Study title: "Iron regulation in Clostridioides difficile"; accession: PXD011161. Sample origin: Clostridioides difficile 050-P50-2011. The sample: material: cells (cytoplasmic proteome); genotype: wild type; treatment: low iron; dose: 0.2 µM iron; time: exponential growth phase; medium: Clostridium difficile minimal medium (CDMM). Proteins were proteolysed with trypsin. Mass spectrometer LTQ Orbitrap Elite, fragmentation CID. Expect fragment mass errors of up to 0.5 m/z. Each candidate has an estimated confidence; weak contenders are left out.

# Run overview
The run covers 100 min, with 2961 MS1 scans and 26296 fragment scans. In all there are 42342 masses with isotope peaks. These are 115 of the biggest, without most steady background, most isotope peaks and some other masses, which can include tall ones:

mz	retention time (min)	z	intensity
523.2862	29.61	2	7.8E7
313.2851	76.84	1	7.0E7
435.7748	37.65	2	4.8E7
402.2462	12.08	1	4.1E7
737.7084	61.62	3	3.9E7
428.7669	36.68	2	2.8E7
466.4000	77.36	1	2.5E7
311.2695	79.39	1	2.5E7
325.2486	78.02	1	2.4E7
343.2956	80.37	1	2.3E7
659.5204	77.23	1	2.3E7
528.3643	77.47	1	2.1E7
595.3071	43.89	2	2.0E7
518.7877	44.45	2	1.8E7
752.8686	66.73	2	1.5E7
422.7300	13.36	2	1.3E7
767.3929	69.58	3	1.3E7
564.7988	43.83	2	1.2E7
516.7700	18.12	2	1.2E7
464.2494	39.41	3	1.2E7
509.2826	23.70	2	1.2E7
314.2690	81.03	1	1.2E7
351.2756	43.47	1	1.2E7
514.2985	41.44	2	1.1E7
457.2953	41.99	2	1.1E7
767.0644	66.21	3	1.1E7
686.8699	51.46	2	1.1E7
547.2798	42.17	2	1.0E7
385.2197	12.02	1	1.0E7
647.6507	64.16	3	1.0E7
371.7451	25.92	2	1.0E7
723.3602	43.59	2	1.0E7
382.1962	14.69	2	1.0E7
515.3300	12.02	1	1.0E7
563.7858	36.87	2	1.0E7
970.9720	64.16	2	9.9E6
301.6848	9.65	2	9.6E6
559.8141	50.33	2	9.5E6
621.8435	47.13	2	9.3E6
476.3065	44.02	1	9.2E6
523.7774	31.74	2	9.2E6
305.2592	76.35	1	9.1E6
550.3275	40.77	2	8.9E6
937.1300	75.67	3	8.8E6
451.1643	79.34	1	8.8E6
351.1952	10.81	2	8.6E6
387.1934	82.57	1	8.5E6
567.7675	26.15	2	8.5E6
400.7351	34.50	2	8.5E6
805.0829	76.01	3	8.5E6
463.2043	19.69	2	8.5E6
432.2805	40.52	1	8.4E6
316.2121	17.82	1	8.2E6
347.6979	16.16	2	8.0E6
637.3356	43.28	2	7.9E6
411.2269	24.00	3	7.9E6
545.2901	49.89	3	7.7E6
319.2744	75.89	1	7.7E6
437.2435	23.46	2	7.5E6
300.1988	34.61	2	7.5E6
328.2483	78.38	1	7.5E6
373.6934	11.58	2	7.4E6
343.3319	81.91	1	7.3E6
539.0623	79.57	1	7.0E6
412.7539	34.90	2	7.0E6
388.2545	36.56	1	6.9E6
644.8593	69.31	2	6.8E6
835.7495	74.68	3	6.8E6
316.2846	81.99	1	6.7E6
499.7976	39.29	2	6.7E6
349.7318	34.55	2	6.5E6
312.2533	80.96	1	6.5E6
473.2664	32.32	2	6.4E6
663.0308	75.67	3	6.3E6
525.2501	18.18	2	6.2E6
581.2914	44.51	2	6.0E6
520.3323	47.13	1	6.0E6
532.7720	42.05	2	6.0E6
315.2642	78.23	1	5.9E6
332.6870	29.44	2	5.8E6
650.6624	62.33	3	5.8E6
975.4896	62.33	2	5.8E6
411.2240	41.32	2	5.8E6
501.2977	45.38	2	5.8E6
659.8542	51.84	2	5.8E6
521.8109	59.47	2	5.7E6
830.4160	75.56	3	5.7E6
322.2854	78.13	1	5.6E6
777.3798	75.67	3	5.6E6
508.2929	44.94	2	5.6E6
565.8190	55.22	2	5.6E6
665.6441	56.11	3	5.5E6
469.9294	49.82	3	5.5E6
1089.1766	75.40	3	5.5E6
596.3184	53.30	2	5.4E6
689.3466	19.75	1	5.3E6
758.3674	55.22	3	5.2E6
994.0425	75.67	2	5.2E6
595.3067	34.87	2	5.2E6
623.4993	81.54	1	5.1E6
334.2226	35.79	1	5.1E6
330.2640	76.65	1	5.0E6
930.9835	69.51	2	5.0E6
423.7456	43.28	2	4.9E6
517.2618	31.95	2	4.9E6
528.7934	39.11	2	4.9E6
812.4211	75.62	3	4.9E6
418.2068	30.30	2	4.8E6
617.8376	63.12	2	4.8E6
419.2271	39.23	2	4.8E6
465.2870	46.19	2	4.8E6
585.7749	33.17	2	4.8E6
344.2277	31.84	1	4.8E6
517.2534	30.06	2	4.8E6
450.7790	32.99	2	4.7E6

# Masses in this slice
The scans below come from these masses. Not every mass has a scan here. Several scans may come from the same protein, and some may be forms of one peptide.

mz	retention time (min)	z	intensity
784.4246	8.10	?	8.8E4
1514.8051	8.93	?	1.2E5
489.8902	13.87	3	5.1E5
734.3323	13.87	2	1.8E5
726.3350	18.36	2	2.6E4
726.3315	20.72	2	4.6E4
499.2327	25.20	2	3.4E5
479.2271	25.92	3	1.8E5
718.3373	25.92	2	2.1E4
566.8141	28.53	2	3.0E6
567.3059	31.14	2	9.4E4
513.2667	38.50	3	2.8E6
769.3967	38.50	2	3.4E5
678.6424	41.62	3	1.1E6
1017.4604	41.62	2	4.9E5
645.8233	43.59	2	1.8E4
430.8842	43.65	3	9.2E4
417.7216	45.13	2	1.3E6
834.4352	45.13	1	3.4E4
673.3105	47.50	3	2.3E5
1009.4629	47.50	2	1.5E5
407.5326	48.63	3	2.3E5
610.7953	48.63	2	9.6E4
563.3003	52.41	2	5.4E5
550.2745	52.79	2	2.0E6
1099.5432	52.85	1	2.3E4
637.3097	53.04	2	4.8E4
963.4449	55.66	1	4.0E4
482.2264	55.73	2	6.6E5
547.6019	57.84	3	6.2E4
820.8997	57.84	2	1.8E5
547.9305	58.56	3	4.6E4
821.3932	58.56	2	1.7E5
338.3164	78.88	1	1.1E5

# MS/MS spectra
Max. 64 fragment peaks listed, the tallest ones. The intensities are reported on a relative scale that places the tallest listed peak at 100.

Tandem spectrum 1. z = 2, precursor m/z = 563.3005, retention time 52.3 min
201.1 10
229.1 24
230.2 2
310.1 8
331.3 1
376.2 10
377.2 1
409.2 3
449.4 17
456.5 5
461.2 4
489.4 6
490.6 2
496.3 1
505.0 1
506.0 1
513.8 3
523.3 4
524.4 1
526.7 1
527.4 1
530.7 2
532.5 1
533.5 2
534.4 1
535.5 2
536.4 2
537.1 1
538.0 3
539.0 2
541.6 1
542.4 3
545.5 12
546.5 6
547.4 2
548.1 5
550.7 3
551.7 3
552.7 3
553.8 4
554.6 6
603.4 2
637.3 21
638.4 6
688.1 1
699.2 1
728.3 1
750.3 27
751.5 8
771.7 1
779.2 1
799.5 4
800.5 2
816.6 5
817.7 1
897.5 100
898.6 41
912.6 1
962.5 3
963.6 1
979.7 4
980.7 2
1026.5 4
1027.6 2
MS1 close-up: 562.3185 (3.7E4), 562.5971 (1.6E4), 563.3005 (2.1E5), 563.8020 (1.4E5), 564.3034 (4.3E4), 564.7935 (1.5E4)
Ion assignments:
- 310.1: y2 +YK
- 409.2: y3 +V
- 523.3: y4 +N
- 637.3: y5 +N
- 750.3: y6 +L
- 897.5: y7 +F
- 449.4: y7++
- 1026.5: y8 +E
- 513.8: y8++
- 229.1: b2 +VE
- 376.2: b3 +F
- 489.4: b4 +L
- 979.7: b8
- 799.5: b7-NH3
- 962.5: b8-NH3
- 201.1: a2
- 461.2: a4
- 377.2: b3 iso1
- 524.4: y4 iso1
- 638.4: y5 iso1
- 751.5: y6 iso1
- 800.5: b7-NH3 iso1
- 898.6: y7 iso1
- 963.6: b8-NH3 iso1
- 980.7: b8 iso1
- 1027.6: y8 iso1
Peptide matches:
- VEFLNNVYK (near certain, 99%)

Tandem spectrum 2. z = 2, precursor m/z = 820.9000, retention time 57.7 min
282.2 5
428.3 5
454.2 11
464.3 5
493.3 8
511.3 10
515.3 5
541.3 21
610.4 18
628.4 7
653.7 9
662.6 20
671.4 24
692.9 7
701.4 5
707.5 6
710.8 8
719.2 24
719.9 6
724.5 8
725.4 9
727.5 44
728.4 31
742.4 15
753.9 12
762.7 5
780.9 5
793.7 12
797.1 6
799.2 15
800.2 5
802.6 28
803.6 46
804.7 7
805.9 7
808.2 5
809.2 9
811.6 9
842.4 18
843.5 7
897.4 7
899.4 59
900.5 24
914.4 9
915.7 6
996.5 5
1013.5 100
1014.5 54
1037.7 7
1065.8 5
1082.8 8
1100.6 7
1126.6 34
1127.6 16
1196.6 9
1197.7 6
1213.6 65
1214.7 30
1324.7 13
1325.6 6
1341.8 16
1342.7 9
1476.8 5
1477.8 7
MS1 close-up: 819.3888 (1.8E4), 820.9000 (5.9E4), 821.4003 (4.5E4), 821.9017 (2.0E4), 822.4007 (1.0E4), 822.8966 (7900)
Ion assignments:
- 454.2: y4
- 541.3: y5 +S
- 727.5: y6 +W
- 842.4: y7 +D
- 899.4: y8 +G
- 1013.5: y9 +N
- 1126.6: y10 +L
- 1213.6: y11 +S
- 1341.8: y12 +Q
- 671.4: y12++
- 428.3: b4
- 515.3: b5 +S
- 628.4: b6 +L
- 742.4: b7 +N
- 914.4: b9 +GD
- 1100.6: b10 +W
- 996.5: y9-NH3
- 1196.6: y11-NH3
- 662.6: y12-H2O++
- 282.2: b3-H2O
- 610.4: b6-H2O
- 724.5: b7-H2O
- 725.4: b7-NH3
- 897.4: b9-NH3
- 1476.8: b14-H2O
- 1477.8: b14-NH3
- 843.5: y7 iso1
- 900.5: y8 iso1
- 1014.5: y9 iso1
- 1127.6: y10 iso1
- 1197.7: y11-NH3 iso1
- 1214.7: y11 iso1
- 1342.7: y12 iso1
Peptide matches:
- VSIQSLNGDWSSGYK (near certain, 99%)

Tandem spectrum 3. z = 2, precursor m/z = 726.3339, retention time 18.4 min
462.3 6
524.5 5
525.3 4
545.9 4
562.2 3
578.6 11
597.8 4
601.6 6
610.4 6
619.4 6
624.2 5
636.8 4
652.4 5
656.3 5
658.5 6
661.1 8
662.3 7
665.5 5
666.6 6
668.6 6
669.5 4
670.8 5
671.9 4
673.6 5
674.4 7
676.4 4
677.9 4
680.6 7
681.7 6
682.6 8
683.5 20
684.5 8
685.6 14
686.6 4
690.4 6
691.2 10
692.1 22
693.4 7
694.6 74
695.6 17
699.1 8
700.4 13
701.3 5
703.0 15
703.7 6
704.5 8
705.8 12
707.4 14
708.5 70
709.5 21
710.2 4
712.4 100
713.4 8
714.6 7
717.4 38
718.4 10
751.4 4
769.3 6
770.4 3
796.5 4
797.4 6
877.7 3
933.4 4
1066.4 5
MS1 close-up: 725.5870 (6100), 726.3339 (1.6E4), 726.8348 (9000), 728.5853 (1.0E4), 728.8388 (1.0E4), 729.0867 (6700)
Ion assignments:
- 683.5: y7
- 796.5: y8 +L
- 933.4: y9 +H
- 661.1: y13++
- 656.3: b6
- 769.3: b7 +L
- 751.4: b7-H2O
- 717.4: precursor-H2O++
- 684.5: y7 iso1
- 770.4: b7 iso1
Peptide matches:
- MTATNHLGTSGM(ox)SK (very likely, 90%)

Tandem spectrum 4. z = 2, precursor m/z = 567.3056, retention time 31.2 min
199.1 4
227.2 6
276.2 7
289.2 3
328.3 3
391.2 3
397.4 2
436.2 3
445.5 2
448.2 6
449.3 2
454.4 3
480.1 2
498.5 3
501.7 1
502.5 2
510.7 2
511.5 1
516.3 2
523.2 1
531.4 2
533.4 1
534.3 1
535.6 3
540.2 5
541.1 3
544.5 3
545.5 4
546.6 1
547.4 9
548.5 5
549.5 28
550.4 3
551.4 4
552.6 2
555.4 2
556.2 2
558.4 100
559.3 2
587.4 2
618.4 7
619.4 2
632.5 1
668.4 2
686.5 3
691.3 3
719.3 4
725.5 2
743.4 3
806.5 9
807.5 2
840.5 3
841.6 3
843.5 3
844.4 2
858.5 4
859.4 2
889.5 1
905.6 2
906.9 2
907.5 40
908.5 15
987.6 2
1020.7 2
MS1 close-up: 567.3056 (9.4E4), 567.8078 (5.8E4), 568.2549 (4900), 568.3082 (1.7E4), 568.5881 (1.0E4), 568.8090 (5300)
Ion assignments:
- 276.2: y2 +EK
- 391.2: y3 +N(deam)
- 448.2: y4 +G
- 547.4: y5 +V
- 618.4: y6 +A
- 719.3: y7 +T
- 806.5: y8 +S
- 907.5: y9 +T
- 454.4: y9++
- 227.2: b2 +IL
- 328.3: b3 +T
- 587.4: b6 +STA
- 686.5: b7 +V
- 743.4: b8 +G
- 858.5: b9 +N(deam)
- 498.5: b5-H2O
- 668.4: b7-H2O
- 840.5: b9-H2O
- 199.1: a2
- 558.4: precursor-H2O++
- 449.3: y4 iso1
- 619.4: y6 iso1
- 807.5: y8 iso1
- 859.4: b9 iso1
- 908.5: y9 iso1
Peptide matches:
- ILTSTAVGN(deam)EK (near certain, 99%)

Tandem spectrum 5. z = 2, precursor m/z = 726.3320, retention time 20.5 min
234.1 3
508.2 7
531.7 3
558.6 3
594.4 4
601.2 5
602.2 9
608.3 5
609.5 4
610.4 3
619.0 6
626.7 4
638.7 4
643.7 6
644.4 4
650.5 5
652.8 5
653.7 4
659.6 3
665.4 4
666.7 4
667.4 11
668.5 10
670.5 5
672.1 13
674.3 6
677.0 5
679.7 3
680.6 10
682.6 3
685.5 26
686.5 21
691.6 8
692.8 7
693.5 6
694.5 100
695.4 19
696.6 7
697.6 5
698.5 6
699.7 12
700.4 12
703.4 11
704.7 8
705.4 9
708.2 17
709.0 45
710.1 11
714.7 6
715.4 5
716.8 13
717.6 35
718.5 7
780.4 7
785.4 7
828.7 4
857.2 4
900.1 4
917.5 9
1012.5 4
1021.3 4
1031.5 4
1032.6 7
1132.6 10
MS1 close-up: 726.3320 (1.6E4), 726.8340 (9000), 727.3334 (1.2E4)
Ion assignments:
- 234.1: y2 +SK
- 667.4: y7
- 780.4: y8 +L
- 917.5: y9 +H
- 1031.5: y10 +N
- 1132.6: y11 +T
- 602.2: y12++ +A
- 672.1: b6
- 785.4: b7 +L
- 1012.5: b10-H2O
- 717.6: precursor-H2O++
Peptide matches:
- M(ox)TATNHLGTSGMSK (near certain, 99%)

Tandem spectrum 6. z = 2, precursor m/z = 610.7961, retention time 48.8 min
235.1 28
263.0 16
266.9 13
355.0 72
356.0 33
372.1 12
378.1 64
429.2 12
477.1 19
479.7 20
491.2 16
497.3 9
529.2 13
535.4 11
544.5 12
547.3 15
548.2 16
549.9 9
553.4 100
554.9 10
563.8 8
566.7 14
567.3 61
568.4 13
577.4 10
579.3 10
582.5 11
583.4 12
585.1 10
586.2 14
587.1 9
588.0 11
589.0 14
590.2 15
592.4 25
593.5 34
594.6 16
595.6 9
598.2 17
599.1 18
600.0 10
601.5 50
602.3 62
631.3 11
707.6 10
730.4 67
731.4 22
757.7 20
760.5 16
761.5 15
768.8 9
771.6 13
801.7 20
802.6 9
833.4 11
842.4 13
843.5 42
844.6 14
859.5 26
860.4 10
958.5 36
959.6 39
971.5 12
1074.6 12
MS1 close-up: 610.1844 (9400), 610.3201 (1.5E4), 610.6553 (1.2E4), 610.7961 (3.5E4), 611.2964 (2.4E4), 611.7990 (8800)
Ion assignments:
- 567.3: y4
- 730.4: y5 +Y
- 843.5: y6 +L
- 958.5: y7 +D
- 479.7: y7++
- 553.4: y8++ +F
- 263.0: b2 +DF
- 378.1: b3 +D
- 491.2: b4 +L
- 1074.6: b8
- 235.1: a2
- 601.5: precursor-H2O++
- 568.4: y4 iso1
- 731.4: y5 iso1
- 844.6: y6 iso1
Peptide matches:
- DFDLYYKEK (near certain, 99%)

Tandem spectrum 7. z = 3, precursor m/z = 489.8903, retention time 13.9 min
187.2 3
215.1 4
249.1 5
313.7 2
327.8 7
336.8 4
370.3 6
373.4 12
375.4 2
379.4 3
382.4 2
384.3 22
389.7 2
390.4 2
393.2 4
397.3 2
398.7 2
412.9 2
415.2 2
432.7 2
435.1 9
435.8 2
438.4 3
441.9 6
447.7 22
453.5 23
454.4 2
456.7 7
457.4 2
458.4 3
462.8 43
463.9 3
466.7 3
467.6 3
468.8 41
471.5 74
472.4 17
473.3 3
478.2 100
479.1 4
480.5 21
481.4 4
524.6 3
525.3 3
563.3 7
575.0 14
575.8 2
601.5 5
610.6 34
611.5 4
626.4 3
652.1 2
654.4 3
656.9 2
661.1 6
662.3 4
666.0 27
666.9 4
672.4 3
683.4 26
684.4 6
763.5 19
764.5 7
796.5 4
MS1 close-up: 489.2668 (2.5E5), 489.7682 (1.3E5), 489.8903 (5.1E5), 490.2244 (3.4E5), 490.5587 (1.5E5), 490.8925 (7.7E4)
Compared with scan 3, this peptide measures about 16.00 Da heavier. Recurring here: scan 3's y7 and y8. Moved by the same mass: scan 3's b6 to 672.4.
Ion assignments:
- 525.3: y5
- 683.4: y7 +GT
- 796.5: y8 +L
- 398.7: y8++
- 575.0: y11++ +TNH
- 610.6: y12++ +A
- 249.1: b2 +M(ox)T
- 672.4: b6
- 384.3: b7-H2O++
- 684.4: y7 iso1
Peptide matches:
- M(ox)TATNHLGTSGM(ox)SK (near certain, 99%)

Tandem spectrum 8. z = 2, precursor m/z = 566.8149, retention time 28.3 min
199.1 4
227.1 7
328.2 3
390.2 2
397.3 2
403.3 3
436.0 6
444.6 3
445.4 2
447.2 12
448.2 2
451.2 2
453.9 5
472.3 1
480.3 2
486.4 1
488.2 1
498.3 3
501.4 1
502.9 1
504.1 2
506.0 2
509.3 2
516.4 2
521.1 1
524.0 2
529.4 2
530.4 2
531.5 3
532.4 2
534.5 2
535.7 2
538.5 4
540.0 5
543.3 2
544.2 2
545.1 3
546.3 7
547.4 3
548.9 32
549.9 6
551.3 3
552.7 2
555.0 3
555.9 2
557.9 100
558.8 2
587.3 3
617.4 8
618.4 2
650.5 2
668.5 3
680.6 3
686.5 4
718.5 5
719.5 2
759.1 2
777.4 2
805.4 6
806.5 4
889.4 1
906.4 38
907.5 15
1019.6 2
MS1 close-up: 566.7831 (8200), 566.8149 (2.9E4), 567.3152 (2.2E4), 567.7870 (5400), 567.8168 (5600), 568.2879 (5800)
Relative to scan 4, this peptide measures about 0.98 Da lighter. The peaks in common include scan 4's b2, b3, b6 and b7.
Ion assignments:
- 390.2: y3 +NEK
- 447.2: y4 +G
- 546.3: y5 +V
- 617.4: y6 +A
- 718.5: y7 +T
- 805.4: y8 +S
- 403.3: y8++
- 906.4: y9 +T
- 453.9: y9++
- 227.1: b2 +IL
- 328.2: b3 +T
- 587.3: b6 +STA
- 686.5: b7 +V
- 498.3: b5-H2O
- 668.5: b7-H2O
- 199.1: a2
- 557.9: precursor-H2O++
- 448.2: y4 iso1
- 547.4: y5 iso1
- 618.4: y6 iso1
- 719.5: y7 iso1
- 806.5: y8 iso1
- 907.5: y9 iso1
Peptide matches:
- ILTSTAVGNEK (near certain, 99%)

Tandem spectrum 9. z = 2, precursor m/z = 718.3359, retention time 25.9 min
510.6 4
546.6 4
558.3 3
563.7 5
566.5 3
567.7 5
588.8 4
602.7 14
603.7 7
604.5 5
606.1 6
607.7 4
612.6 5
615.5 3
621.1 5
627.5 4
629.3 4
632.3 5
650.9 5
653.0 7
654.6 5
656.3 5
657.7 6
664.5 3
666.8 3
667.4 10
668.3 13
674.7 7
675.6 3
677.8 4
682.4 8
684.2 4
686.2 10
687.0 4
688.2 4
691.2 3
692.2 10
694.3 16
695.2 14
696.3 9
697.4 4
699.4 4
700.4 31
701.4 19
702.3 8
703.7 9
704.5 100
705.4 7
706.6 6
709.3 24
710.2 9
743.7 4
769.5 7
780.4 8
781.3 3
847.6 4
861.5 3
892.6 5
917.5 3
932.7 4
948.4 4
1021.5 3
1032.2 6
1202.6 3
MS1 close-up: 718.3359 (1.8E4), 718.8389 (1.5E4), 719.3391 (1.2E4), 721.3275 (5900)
Relative to scan 5, the neutral mass is about 15.99 Da lighter. The peaks in common include scan 5's y7, y8, y9 and y12++. Moved by the same mass: that scan's b6 to 656.3, b7 to 769.5.
Ion assignments:
- 667.4: y7
- 780.4: y8 +L
- 917.5: y9 +H
- 602.7: y12++ +ATN
- 656.3: b6
- 769.5: b7 +L
- 1202.6: b12
- 709.3: precursor-H2O++
- 781.3: y8 iso1
Peptide matches:
- MTATNHLGTSGMSK (very likely, 90%)

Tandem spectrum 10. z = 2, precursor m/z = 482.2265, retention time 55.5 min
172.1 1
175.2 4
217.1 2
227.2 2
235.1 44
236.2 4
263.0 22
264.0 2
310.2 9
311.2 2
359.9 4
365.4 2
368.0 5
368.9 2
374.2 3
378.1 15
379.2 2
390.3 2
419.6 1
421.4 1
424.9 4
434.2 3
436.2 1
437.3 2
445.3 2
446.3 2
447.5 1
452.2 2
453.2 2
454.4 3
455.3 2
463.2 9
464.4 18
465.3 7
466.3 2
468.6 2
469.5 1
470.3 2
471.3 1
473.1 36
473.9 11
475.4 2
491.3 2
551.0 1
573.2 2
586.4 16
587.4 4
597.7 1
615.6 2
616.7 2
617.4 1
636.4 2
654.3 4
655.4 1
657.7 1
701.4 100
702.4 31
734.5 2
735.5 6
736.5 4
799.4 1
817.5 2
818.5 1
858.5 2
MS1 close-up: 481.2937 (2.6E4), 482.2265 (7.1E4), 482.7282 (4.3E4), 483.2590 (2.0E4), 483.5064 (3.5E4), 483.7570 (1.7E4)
Relative to scan 6, this peptide measures about 257.14 Da lighter. Shared peaks include scan 6's b2 and b3. Shifted by that mass, divided by the ion's charge: that scan's y4 to 310.2 (y2 here), y6 to 586.4 (y4 here), y7 to 701.4 (y5 here), y8++ to 424.9 (y6++ here).
Ion assignments:
- 310.2: y2 +YK
- 586.4: y4 +LY
- 701.4: y5 +D
- 424.9: y6++ +F
- 263.0: b2 +DF
- 378.1: b3 +D
- 654.3: b5 +LY
- 235.1: a2
- 463.2: a4
- 379.2: b3 iso1
- 587.4: y4 iso1
- 655.4: b5 iso1
- 702.4: y5 iso1
Peptide matches:
- DFDLYYK (near certain, 99%)

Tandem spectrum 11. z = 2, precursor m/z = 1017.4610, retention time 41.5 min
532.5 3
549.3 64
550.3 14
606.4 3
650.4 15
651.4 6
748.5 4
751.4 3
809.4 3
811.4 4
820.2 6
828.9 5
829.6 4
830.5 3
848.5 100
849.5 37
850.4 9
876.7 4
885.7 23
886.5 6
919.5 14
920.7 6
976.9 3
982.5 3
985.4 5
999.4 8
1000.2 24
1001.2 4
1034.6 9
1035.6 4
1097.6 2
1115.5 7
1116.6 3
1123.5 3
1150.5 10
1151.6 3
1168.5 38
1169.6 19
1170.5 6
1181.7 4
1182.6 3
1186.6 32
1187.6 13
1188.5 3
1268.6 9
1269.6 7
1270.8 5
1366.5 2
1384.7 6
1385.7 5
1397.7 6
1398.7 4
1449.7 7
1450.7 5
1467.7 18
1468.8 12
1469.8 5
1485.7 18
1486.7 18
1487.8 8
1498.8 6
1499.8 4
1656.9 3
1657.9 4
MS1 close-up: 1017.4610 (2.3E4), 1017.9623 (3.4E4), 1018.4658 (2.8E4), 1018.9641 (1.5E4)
Ion assignments:
- 549.3: y4
- 650.4: y5 +T
- 751.4: y6 +T
- 848.5: y7 +P
- 919.5: y8 +A
- 1034.6: y9 +D
- 1181.7: y10 +M(ox)
- 1268.6: y11 +S
- 1397.7: y12 +E
- 1498.8: y13 +T
- 1656.9: y15 +GT
- 828.9: y15++
- 885.7: y16++ +I
- 1115.5: b10
- 1186.6: b11 +A
- 1384.7: b13 +PT
- 1485.7: b14 +T
- 748.5: b7-H2O
- 982.5: b9-H2O
- 1097.6: b10-H2O
- 1168.5: b11-H2O
- 1467.7: b14-H2O
- 550.3: y4 iso1
- 651.4: y5 iso1
- 849.5: y7 iso1
- 920.7: y8 iso1
- 1035.6: y9 iso1
- 1116.6: b10 iso1
- 1169.6: b11-H2O iso1
- 1182.6: y10 iso1
- 1187.6: b11 iso1
- 1269.6: y11 iso1
- 1385.7: b13 iso1
- 1398.7: y12 iso1
- 1468.8: b14-H2O iso1
- 1486.7: b14 iso1
- 1499.8: y13 iso1
Peptide matches:
- TYIGTTESM(ox)DAPTTPNYR (near certain, 99%)

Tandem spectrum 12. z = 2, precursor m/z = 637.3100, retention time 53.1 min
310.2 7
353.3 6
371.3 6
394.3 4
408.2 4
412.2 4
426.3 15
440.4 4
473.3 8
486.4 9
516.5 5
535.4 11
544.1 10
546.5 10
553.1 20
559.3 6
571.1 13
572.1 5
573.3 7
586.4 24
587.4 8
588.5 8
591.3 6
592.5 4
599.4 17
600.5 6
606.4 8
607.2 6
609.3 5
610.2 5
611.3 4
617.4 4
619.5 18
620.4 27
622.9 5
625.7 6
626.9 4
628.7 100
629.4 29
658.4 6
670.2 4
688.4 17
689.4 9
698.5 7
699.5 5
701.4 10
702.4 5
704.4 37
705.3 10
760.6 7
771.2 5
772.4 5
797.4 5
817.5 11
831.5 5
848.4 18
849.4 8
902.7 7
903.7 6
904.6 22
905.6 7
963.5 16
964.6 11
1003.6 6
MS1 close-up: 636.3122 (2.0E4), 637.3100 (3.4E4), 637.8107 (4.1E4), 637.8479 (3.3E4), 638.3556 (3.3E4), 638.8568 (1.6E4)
Compared with scan 10, this peptide measures about 310.17 Da heavier. Recurring here: scan 10's y2, y4 and y5. Shifted by that mass: that scan's b2 to 573.3 (b5 here), b3 to 688.4 (b6 here), b5 to 964.6 (b8 here).
Ion assignments:
- 310.2: y2 +YK
- 473.3: y3 +Y
- 586.4: y4 +L
- 701.4: y5 +D
- 848.4: y6 +F
- 963.5: y7 +D
- 546.5: y8++ +K
- 426.3: b4
- 573.3: b5 +F
- 688.4: b6 +D
- 964.6: b8 +LY
- 831.5: y6-NH3
- 408.2: b4-H2O
- 628.7: precursor-H2O++
- 587.4: y4 iso1
- 689.4: b6 iso1
- 702.4: y5 iso1
- 849.4: y6 iso1
Peptide matches:
- (pyro)-QAKDFDLYYK (near certain, 99%)

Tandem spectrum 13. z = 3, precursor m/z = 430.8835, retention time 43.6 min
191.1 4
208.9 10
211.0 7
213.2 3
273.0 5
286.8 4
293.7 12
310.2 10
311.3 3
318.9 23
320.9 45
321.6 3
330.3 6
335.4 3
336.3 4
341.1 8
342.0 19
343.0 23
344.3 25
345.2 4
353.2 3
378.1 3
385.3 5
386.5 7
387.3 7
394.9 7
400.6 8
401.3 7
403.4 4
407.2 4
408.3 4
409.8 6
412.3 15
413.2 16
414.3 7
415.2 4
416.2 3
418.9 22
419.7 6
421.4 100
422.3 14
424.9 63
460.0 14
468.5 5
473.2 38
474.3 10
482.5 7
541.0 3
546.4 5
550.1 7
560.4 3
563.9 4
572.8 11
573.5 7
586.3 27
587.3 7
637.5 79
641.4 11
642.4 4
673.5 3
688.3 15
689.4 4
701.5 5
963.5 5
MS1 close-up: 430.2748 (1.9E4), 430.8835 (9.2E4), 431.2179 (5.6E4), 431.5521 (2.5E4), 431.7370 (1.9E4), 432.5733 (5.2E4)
Against scan 12, this peptide measures about 17.02 Da heavier. Shared peaks include that scan's y2, y3, y4 and y8++.
Ion assignments:
- 310.2: y2 +YK
- 473.2: y3 +Y
- 586.3: y4 +L
- 293.7: y4++
- 546.4: y8++
- 353.2: b6++
- 409.8: b7++ +L
- 688.3: b6-NH3
- 344.3: b6-H2O++
- 400.6: b7-H2O++
- 572.8: b9++ or y9-H2O++
- 474.3: y3 iso1
- 587.3: y4 iso1
- 689.4: b6-NH3 iso1
Peptide matches:
- QAKDFDLYYK (near certain, 99%)

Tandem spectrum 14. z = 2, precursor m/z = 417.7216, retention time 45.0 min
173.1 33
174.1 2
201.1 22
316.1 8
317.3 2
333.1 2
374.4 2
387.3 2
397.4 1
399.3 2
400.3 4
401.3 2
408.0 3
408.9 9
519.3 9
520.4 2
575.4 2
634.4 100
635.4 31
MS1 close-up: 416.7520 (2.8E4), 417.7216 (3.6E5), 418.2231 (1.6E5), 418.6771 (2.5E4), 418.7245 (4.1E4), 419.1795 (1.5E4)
Ion assignments:
- 333.1: y2 +WK
- 519.3: y4 +VS
- 634.4: y5 +D
- 374.4: y6++ +L
- 201.1: b2 +SL
- 316.1: b3 +D
- 173.1: a2
- 387.3: a4
- 408.9: precursor-H2O++
- 520.4: y4 iso1
- 635.4: y5 iso1
Peptide matches:
- SLDVSWK (near certain, 99%)

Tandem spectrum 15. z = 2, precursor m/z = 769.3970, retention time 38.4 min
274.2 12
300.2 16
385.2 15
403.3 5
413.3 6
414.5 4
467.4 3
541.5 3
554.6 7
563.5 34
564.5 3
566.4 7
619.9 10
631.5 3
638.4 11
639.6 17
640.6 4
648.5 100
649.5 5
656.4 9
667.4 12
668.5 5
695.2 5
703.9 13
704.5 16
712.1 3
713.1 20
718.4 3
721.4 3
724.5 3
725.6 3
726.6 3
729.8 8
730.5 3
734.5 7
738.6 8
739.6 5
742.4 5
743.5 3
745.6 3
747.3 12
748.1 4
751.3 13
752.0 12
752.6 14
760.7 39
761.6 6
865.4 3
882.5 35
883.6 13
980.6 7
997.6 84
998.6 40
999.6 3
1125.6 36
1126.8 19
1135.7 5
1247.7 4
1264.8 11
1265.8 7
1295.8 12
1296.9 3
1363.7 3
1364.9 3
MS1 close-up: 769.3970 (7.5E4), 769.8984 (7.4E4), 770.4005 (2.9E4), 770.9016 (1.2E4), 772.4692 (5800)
Ion assignments:
- 274.2: y2 +VR
- 403.3: y3 +E
- 566.4: y4 +Y
- 667.4: y5 +T
- 882.5: y7 +NT
- 997.6: y8 +D
- 1125.6: y9 +K
- 563.5: y9++
- 619.9: y10++ +L
- 1295.8: y11 +G
- 648.5: y11++
- 713.1: y12++ +E
- 300.2: b3 +IEG
- 413.3: b4 +L
- 541.5: b5 +K
- 656.4: b6 +D
- 1135.7: b10
- 1264.8: b11 +E
- 1363.7: b12 +V
- 865.4: y7-NH3
- 639.6: y11-H2O++
- 638.4: b6-H2O
- 752.6: b7-H2O
- 1247.7: b11-NH3
- 760.7: precursor-H2O++
- 668.5: y5 iso1
- 883.6: y7 iso1
- 998.6: y8 iso1
- 1126.8: y9 iso1
- 1265.8: b11 iso1
- 1296.9: y11 iso1
Peptide matches:
- IEGLKDNTTYEVR (near certain, 99%)

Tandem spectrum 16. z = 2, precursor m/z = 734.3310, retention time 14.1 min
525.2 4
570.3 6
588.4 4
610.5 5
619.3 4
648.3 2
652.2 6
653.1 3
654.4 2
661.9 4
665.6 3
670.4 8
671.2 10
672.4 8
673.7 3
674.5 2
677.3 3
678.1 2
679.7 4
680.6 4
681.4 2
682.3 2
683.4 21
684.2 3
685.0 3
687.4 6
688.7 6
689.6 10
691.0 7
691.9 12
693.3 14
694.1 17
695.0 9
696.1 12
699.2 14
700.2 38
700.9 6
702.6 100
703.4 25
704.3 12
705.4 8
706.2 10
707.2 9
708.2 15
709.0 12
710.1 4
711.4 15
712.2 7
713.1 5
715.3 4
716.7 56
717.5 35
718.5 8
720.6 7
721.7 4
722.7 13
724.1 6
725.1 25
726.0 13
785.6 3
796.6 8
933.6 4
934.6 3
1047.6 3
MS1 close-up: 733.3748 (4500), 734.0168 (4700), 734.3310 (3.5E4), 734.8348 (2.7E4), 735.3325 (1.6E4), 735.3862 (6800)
Ion assignments:
- 525.2: y5
- 683.4: y7 +GT
- 1047.6: y10 +NHL
- 654.4: b6-H2O
- 725.1: precursor-H2O++
- 684.2: y7 iso1
Peptide matches:
- M(ox)TATNHLGTSGM(ox)SK (very likely, 90%)

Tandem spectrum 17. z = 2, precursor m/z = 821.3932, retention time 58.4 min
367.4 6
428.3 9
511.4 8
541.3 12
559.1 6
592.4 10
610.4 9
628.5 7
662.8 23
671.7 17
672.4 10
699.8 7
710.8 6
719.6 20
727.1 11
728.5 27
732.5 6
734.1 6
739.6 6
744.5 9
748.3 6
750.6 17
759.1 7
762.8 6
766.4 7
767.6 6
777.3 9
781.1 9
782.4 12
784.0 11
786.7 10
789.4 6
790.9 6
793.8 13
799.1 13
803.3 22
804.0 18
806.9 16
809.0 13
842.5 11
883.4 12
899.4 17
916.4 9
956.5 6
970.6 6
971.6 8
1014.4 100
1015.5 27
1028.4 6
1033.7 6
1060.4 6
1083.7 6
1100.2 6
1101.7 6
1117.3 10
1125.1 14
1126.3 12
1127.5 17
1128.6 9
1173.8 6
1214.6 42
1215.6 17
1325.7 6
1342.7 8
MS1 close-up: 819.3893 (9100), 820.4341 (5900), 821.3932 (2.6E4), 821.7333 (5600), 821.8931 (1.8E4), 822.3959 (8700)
Against scan 2, the neutral mass is about 0.99 Da heavier. Shared peaks include scan 2's b4, b6, y5, y7 and y8.
Ion assignments:
- 367.4: y3 +GYK
- 541.3: y5 +SS
- 842.5: y7 +DW
- 899.4: y8 +G
- 1014.4: y9 +N(deam)
- 1127.5: y10 +L
- 1214.6: y11 +S
- 1342.7: y12 +Q
- 728.5: y13++ +I
- 428.3: b4
- 628.5: b6 +SL
- 1101.7: b10
- 1325.7: y12-NH3
- 610.4: b6-H2O
- 782.4: b8-H2O
- 1083.7: b10-H2O
- 1015.5: y9 iso1
- 1128.6: y10 iso1
- 1215.6: y11 iso1
Peptide matches:
- VSIQSLN(deam)GDWSSGYK (near certain, 99%)

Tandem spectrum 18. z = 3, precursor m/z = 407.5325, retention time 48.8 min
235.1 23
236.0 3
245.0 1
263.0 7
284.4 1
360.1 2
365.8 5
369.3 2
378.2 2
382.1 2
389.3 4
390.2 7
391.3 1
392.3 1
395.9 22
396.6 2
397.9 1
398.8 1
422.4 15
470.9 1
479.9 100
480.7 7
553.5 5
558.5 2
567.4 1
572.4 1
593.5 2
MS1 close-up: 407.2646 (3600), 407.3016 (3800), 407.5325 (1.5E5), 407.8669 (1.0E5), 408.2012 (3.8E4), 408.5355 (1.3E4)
Same neutral mass as scan 6, at another charge and at about the same time. The peaks in common include scan 6's b2, b3, y7++ and y8++.
Ion assignments:
- 365.8: y5++
- 422.4: y6++ +L
- 479.9: y7++ +D
- 553.5: y8++ +F
- 263.0: b2 +DF
- 378.2: b3 +D
- 360.1: b3-H2O
- 235.1: a2
Peptide matches:
- DFDLYYKEK (near certain, 99%)

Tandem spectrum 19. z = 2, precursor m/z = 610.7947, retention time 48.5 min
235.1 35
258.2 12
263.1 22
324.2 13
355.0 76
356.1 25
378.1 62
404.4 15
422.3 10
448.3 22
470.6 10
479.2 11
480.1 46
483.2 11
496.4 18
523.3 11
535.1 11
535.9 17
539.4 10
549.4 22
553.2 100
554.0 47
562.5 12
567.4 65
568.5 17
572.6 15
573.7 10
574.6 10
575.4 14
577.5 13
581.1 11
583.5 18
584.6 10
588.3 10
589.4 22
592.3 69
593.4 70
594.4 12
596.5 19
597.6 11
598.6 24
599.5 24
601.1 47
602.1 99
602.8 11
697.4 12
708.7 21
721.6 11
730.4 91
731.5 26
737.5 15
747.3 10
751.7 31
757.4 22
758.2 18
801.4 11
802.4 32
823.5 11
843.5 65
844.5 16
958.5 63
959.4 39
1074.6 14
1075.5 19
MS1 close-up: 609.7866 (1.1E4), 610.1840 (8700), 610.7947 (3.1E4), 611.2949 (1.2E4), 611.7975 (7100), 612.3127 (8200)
The same neutral mass as scan 18, at another charge and at about the same time. The peaks in common include scan 18's b2, b3, y6++, y7++ and y8++.
Ion assignments:
- 404.4: y3 +KEK
- 567.4: y4 +Y
- 730.4: y5 +Y
- 843.5: y6 +L
- 422.3: y6++
- 958.5: y7 +D
- 480.1: y7++
- 553.2: y8++ +F
- 263.1: b2 +DF
- 378.1: b3 +D
- 1074.6: b8
- 258.2: y2-H2O
- 235.1: a2
- 602.1: precursor-H2O++
- 568.5: y4 iso1
- 731.5: y5 iso1
- 844.5: y6 iso1
- 959.4: y7 iso1
Peptide matches:
- DFDLYYKEK (near certain, 99%)

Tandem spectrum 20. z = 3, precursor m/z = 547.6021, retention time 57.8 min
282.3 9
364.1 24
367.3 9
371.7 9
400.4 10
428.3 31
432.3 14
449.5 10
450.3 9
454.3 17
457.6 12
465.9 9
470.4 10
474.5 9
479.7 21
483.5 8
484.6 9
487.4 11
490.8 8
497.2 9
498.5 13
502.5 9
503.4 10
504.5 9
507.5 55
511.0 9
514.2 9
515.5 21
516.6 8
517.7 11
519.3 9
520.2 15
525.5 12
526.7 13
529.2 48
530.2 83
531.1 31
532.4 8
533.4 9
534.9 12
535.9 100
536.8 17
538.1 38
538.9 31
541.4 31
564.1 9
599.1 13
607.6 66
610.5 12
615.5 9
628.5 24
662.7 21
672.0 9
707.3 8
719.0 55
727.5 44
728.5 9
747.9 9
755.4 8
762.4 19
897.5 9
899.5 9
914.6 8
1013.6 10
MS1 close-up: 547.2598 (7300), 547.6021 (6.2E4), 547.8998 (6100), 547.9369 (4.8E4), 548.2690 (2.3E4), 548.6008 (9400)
Same neutral mass as scan 2, in a different charge state and at about the same time. Shared peaks include that scan's b4, b6, b9, y4, y5, y6, y8 and y9.
Ion assignments:
- 367.3: y3 +GYK
- 454.3: y4 +S
- 541.4: y5 +S
- 727.5: y6 +W
- 899.5: y8 +GD
- 1013.6: y9 +N
- 507.5: y9++
- 564.1: y10++ +L
- 607.6: y11++ +S
- 428.3: b4
- 628.5: b6 +SL
- 371.7: b7++ +N
- 400.4: b8++ +G
- 914.6: b9 +D
- 747.9: b14++
- 610.5: b6-H2O
- 487.4: a5
- 728.5: y6 iso1
Peptide matches:
- VSIQSLNGDWSSGYK (near certain, 99%)

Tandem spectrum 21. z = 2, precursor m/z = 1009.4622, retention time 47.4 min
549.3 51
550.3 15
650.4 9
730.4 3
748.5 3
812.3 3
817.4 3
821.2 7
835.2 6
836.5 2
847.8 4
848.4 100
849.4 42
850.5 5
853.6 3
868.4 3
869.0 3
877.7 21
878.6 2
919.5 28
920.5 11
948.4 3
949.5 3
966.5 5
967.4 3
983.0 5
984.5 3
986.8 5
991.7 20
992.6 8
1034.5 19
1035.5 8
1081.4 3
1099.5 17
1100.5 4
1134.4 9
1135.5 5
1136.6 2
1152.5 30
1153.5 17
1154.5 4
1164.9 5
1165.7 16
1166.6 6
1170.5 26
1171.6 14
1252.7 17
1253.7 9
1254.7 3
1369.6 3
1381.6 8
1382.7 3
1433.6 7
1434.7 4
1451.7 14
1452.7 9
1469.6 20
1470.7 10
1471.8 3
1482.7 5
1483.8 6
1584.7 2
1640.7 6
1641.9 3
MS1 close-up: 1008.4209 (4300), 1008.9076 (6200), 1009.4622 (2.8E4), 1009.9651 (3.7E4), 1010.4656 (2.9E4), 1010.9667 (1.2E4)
Compared with scan 11, the neutral mass is about 16.00 Da lighter. The peaks in common include scan 11's y4, y5, y7, y8 and y9. Shifted by that mass: scan 11's b10 to 1099.5, b11 to 1170.5, b14 to 1469.6, y10 to 1165.7, y11 to 1252.7.
Ion assignments:
- 549.3: y4
- 650.4: y5 +T
- 848.4: y7 +PT
- 919.5: y8 +A
- 1034.5: y9 +D
- 1165.7: y10 +M
- 1252.7: y11 +S
- 1381.6: y12 +E
- 1482.7: y13 +T
- 1640.7: y15 +GT
- 877.7: y16++ +I
- 984.5: b9
- 1099.5: b10 +D
- 1170.5: b11 +A
- 1469.6: b14 +PTT
- 748.5: b7-H2O
- 966.5: b9-H2O
- 1081.4: b10-H2O
- 1152.5: b11-H2O
- 1451.7: b14-H2O
- 550.3: y4 iso1
- 849.4: y7 iso1
- 920.5: y8 iso1
- 967.4: b9-H2O iso1
- 1035.5: y9 iso1
- 1100.5: b10 iso1
- 1153.5: b11-H2O iso1
- 1166.6: y10 iso1
- 1171.6: b11 iso1
- 1253.7: y11 iso1
- 1382.7: y12 iso1
- 1452.7: b14-H2O iso1
- 1470.7: b14 iso1
- 1483.8: y13 iso1
- 1641.9: y15 iso1
Peptide matches:
- TYIGTTESMDAPTTPNYR (near certain, 99%)

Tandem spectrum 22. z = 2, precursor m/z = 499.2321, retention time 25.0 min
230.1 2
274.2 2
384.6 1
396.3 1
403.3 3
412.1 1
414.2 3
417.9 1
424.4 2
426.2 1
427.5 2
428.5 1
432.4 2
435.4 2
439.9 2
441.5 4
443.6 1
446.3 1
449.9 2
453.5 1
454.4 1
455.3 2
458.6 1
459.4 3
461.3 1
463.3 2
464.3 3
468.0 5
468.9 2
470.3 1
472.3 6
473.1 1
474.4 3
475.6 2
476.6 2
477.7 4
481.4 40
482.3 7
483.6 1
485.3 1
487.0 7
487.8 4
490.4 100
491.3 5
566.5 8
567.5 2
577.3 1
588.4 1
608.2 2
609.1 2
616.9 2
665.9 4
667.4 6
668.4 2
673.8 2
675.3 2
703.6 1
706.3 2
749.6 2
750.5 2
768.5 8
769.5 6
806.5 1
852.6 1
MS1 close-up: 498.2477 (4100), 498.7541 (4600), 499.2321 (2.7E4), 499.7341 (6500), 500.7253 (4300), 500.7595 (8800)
Compared with scan 15, this peptide measures about 540.33 Da lighter. Recurring here: scan 15's y2, y3, y4 and y5.
Ion assignments:
- 274.2: y2 +VR
- 403.3: y3 +E
- 566.5: y4 +Y
- 667.4: y5 +T
- 768.5: y6 +T
- 230.1: b2 +DN
- 414.2: b4-H2O
- 490.4: precursor-H2O++
- 567.5: y4 iso1
- 668.4: y5 iso1
Peptide matches:
- DNTTYEVR (near certain, 99%)

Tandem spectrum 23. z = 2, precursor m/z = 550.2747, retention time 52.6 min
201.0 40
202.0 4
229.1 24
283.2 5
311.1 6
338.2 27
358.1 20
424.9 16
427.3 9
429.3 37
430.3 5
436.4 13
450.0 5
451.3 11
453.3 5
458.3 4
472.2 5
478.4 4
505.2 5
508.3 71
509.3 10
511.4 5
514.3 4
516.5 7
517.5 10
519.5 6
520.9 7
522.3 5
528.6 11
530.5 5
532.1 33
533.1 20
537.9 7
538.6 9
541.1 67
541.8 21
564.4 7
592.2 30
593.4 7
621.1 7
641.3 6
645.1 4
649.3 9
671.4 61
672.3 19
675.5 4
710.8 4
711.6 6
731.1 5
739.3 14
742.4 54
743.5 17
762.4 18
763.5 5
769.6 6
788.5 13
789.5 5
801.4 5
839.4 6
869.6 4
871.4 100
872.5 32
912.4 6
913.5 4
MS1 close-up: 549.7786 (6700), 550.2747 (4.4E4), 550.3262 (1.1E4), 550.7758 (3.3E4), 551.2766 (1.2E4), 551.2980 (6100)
Ion assignments:
- 338.2: y2 +YR
- 451.3: y3 +L
- 508.3: y4 +G
- 671.4: y5 +Y
- 742.4: y6 +A
- 871.4: y7 +E
- 436.4: y7++
- 229.1: b2 +DI
- 358.1: b3 +E
- 429.3: b4 +A
- 592.2: b5 +Y
- 649.3: b6 +G
- 762.4: b7 +L
- 427.3: y7-H2O++
- 201.0: a2
- 541.1: precursor-H2O++
- 430.3: b4 iso1
- 509.3: y4 iso1
- 593.4: b5 iso1
- 672.3: y5 iso1
- 743.5: y6 iso1
- 763.5: b7 iso1
- 872.5: y7 iso1
Peptide matches:
- DIEAYGLYR (near certain, 99%)

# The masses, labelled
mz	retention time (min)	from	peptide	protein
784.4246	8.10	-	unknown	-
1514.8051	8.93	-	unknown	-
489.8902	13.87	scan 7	M(ox)TATNHLGTSGM(ox)SK	Calcium-binding adhesion protein (Q183N3)
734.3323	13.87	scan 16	M(ox)TATNHLGTSGM(ox)SK	Calcium-binding adhesion protein (Q183N3)
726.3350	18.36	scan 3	MTATNHLGTSGM(ox)SK	Calcium-binding adhesion protein (Q183N3)
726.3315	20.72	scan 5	M(ox)TATNHLGTSGMSK	Calcium-binding adhesion protein (Q183N3)
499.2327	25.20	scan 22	DNTTYEVR	Calcium-binding adhesion protein (Q183N3)
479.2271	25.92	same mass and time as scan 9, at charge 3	MTATNHLGTSGMSK	Calcium-binding adhesion protein (Q183N3)
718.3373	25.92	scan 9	MTATNHLGTSGMSK	Calcium-binding adhesion protein (Q183N3)
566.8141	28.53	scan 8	ILTSTAVGNEK	Calcium-binding adhesion protein (Q183N3)
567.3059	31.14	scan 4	ILTSTAVGN(deam)EK	Calcium-binding adhesion protein (Q183N3)
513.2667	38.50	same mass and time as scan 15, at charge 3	IEGLKDNTTYEVR	Calcium-binding adhesion protein (Q183N3)
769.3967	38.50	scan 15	IEGLKDNTTYEVR	Calcium-binding adhesion protein (Q183N3)
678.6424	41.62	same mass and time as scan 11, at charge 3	TYIGTTESM(ox)DAPTTPNYR	Calcium-binding adhesion protein (Q183N3)
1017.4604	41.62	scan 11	TYIGTTESM(ox)DAPTTPNYR	Calcium-binding adhesion protein (Q183N3)
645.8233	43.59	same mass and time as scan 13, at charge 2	QAKDFDLYYK	Calcium-binding adhesion protein (Q183N3)
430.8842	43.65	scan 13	QAKDFDLYYK	Calcium-binding adhesion protein (Q183N3)
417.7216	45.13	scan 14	SLDVSWK	Calcium-binding adhesion protein (Q183N3)
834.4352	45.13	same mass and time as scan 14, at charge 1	SLDVSWK	Calcium-binding adhesion protein (Q183N3)
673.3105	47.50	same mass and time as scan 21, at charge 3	TYIGTTESMDAPTTPNYR	Calcium-binding adhesion protein (Q183N3)
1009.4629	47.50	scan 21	TYIGTTESMDAPTTPNYR	Calcium-binding adhesion protein (Q183N3)
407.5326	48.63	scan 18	DFDLYYKEK	Calcium-binding adhesion protein (Q183N3)
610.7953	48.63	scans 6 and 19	DFDLYYKEK	Calcium-binding adhesion protein (Q183N3)
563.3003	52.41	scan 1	VEFLNNVYK	Calcium-binding adhesion protein (Q183N3)
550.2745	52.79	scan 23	DIEAYGLYR	Calcium-binding adhesion protein (Q183N3)
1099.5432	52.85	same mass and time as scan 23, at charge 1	DIEAYGLYR	Calcium-binding adhesion protein (Q183N3)
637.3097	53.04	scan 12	(pyro)-QAKDFDLYYK	Calcium-binding adhesion protein (Q183N3)
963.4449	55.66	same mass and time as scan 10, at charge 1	DFDLYYK	Calcium-binding adhesion protein (Q183N3)
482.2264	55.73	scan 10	DFDLYYK	Calcium-binding adhesion protein (Q183N3)
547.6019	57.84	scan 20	VSIQSLNGDWSSGYK	Calcium-binding adhesion protein (Q183N3)
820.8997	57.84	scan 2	VSIQSLNGDWSSGYK	Calcium-binding adhesion protein (Q183N3)
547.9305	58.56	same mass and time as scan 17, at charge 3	VSIQSLN(deam)GDWSSGYK	Calcium-binding adhesion protein (Q183N3)
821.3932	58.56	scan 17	VSIQSLN(deam)GDWSSGYK	Calcium-binding adhesion protein (Q183N3)
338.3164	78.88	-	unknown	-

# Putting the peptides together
- Scans 1, 2, 3, 4, 5, 6, 7, 8, 9, 10, 11, 12, 13, 14, 15, 16, 17, 18, 19, 20, 21, 22 and 23: 12 peptides of Calcium-binding adhesion protein (CD630_27970, Q183N3). These scans cover residues 493-501, 516-526, 570-593, 646-652, 656-667 and 688-732 of its 1987 residues.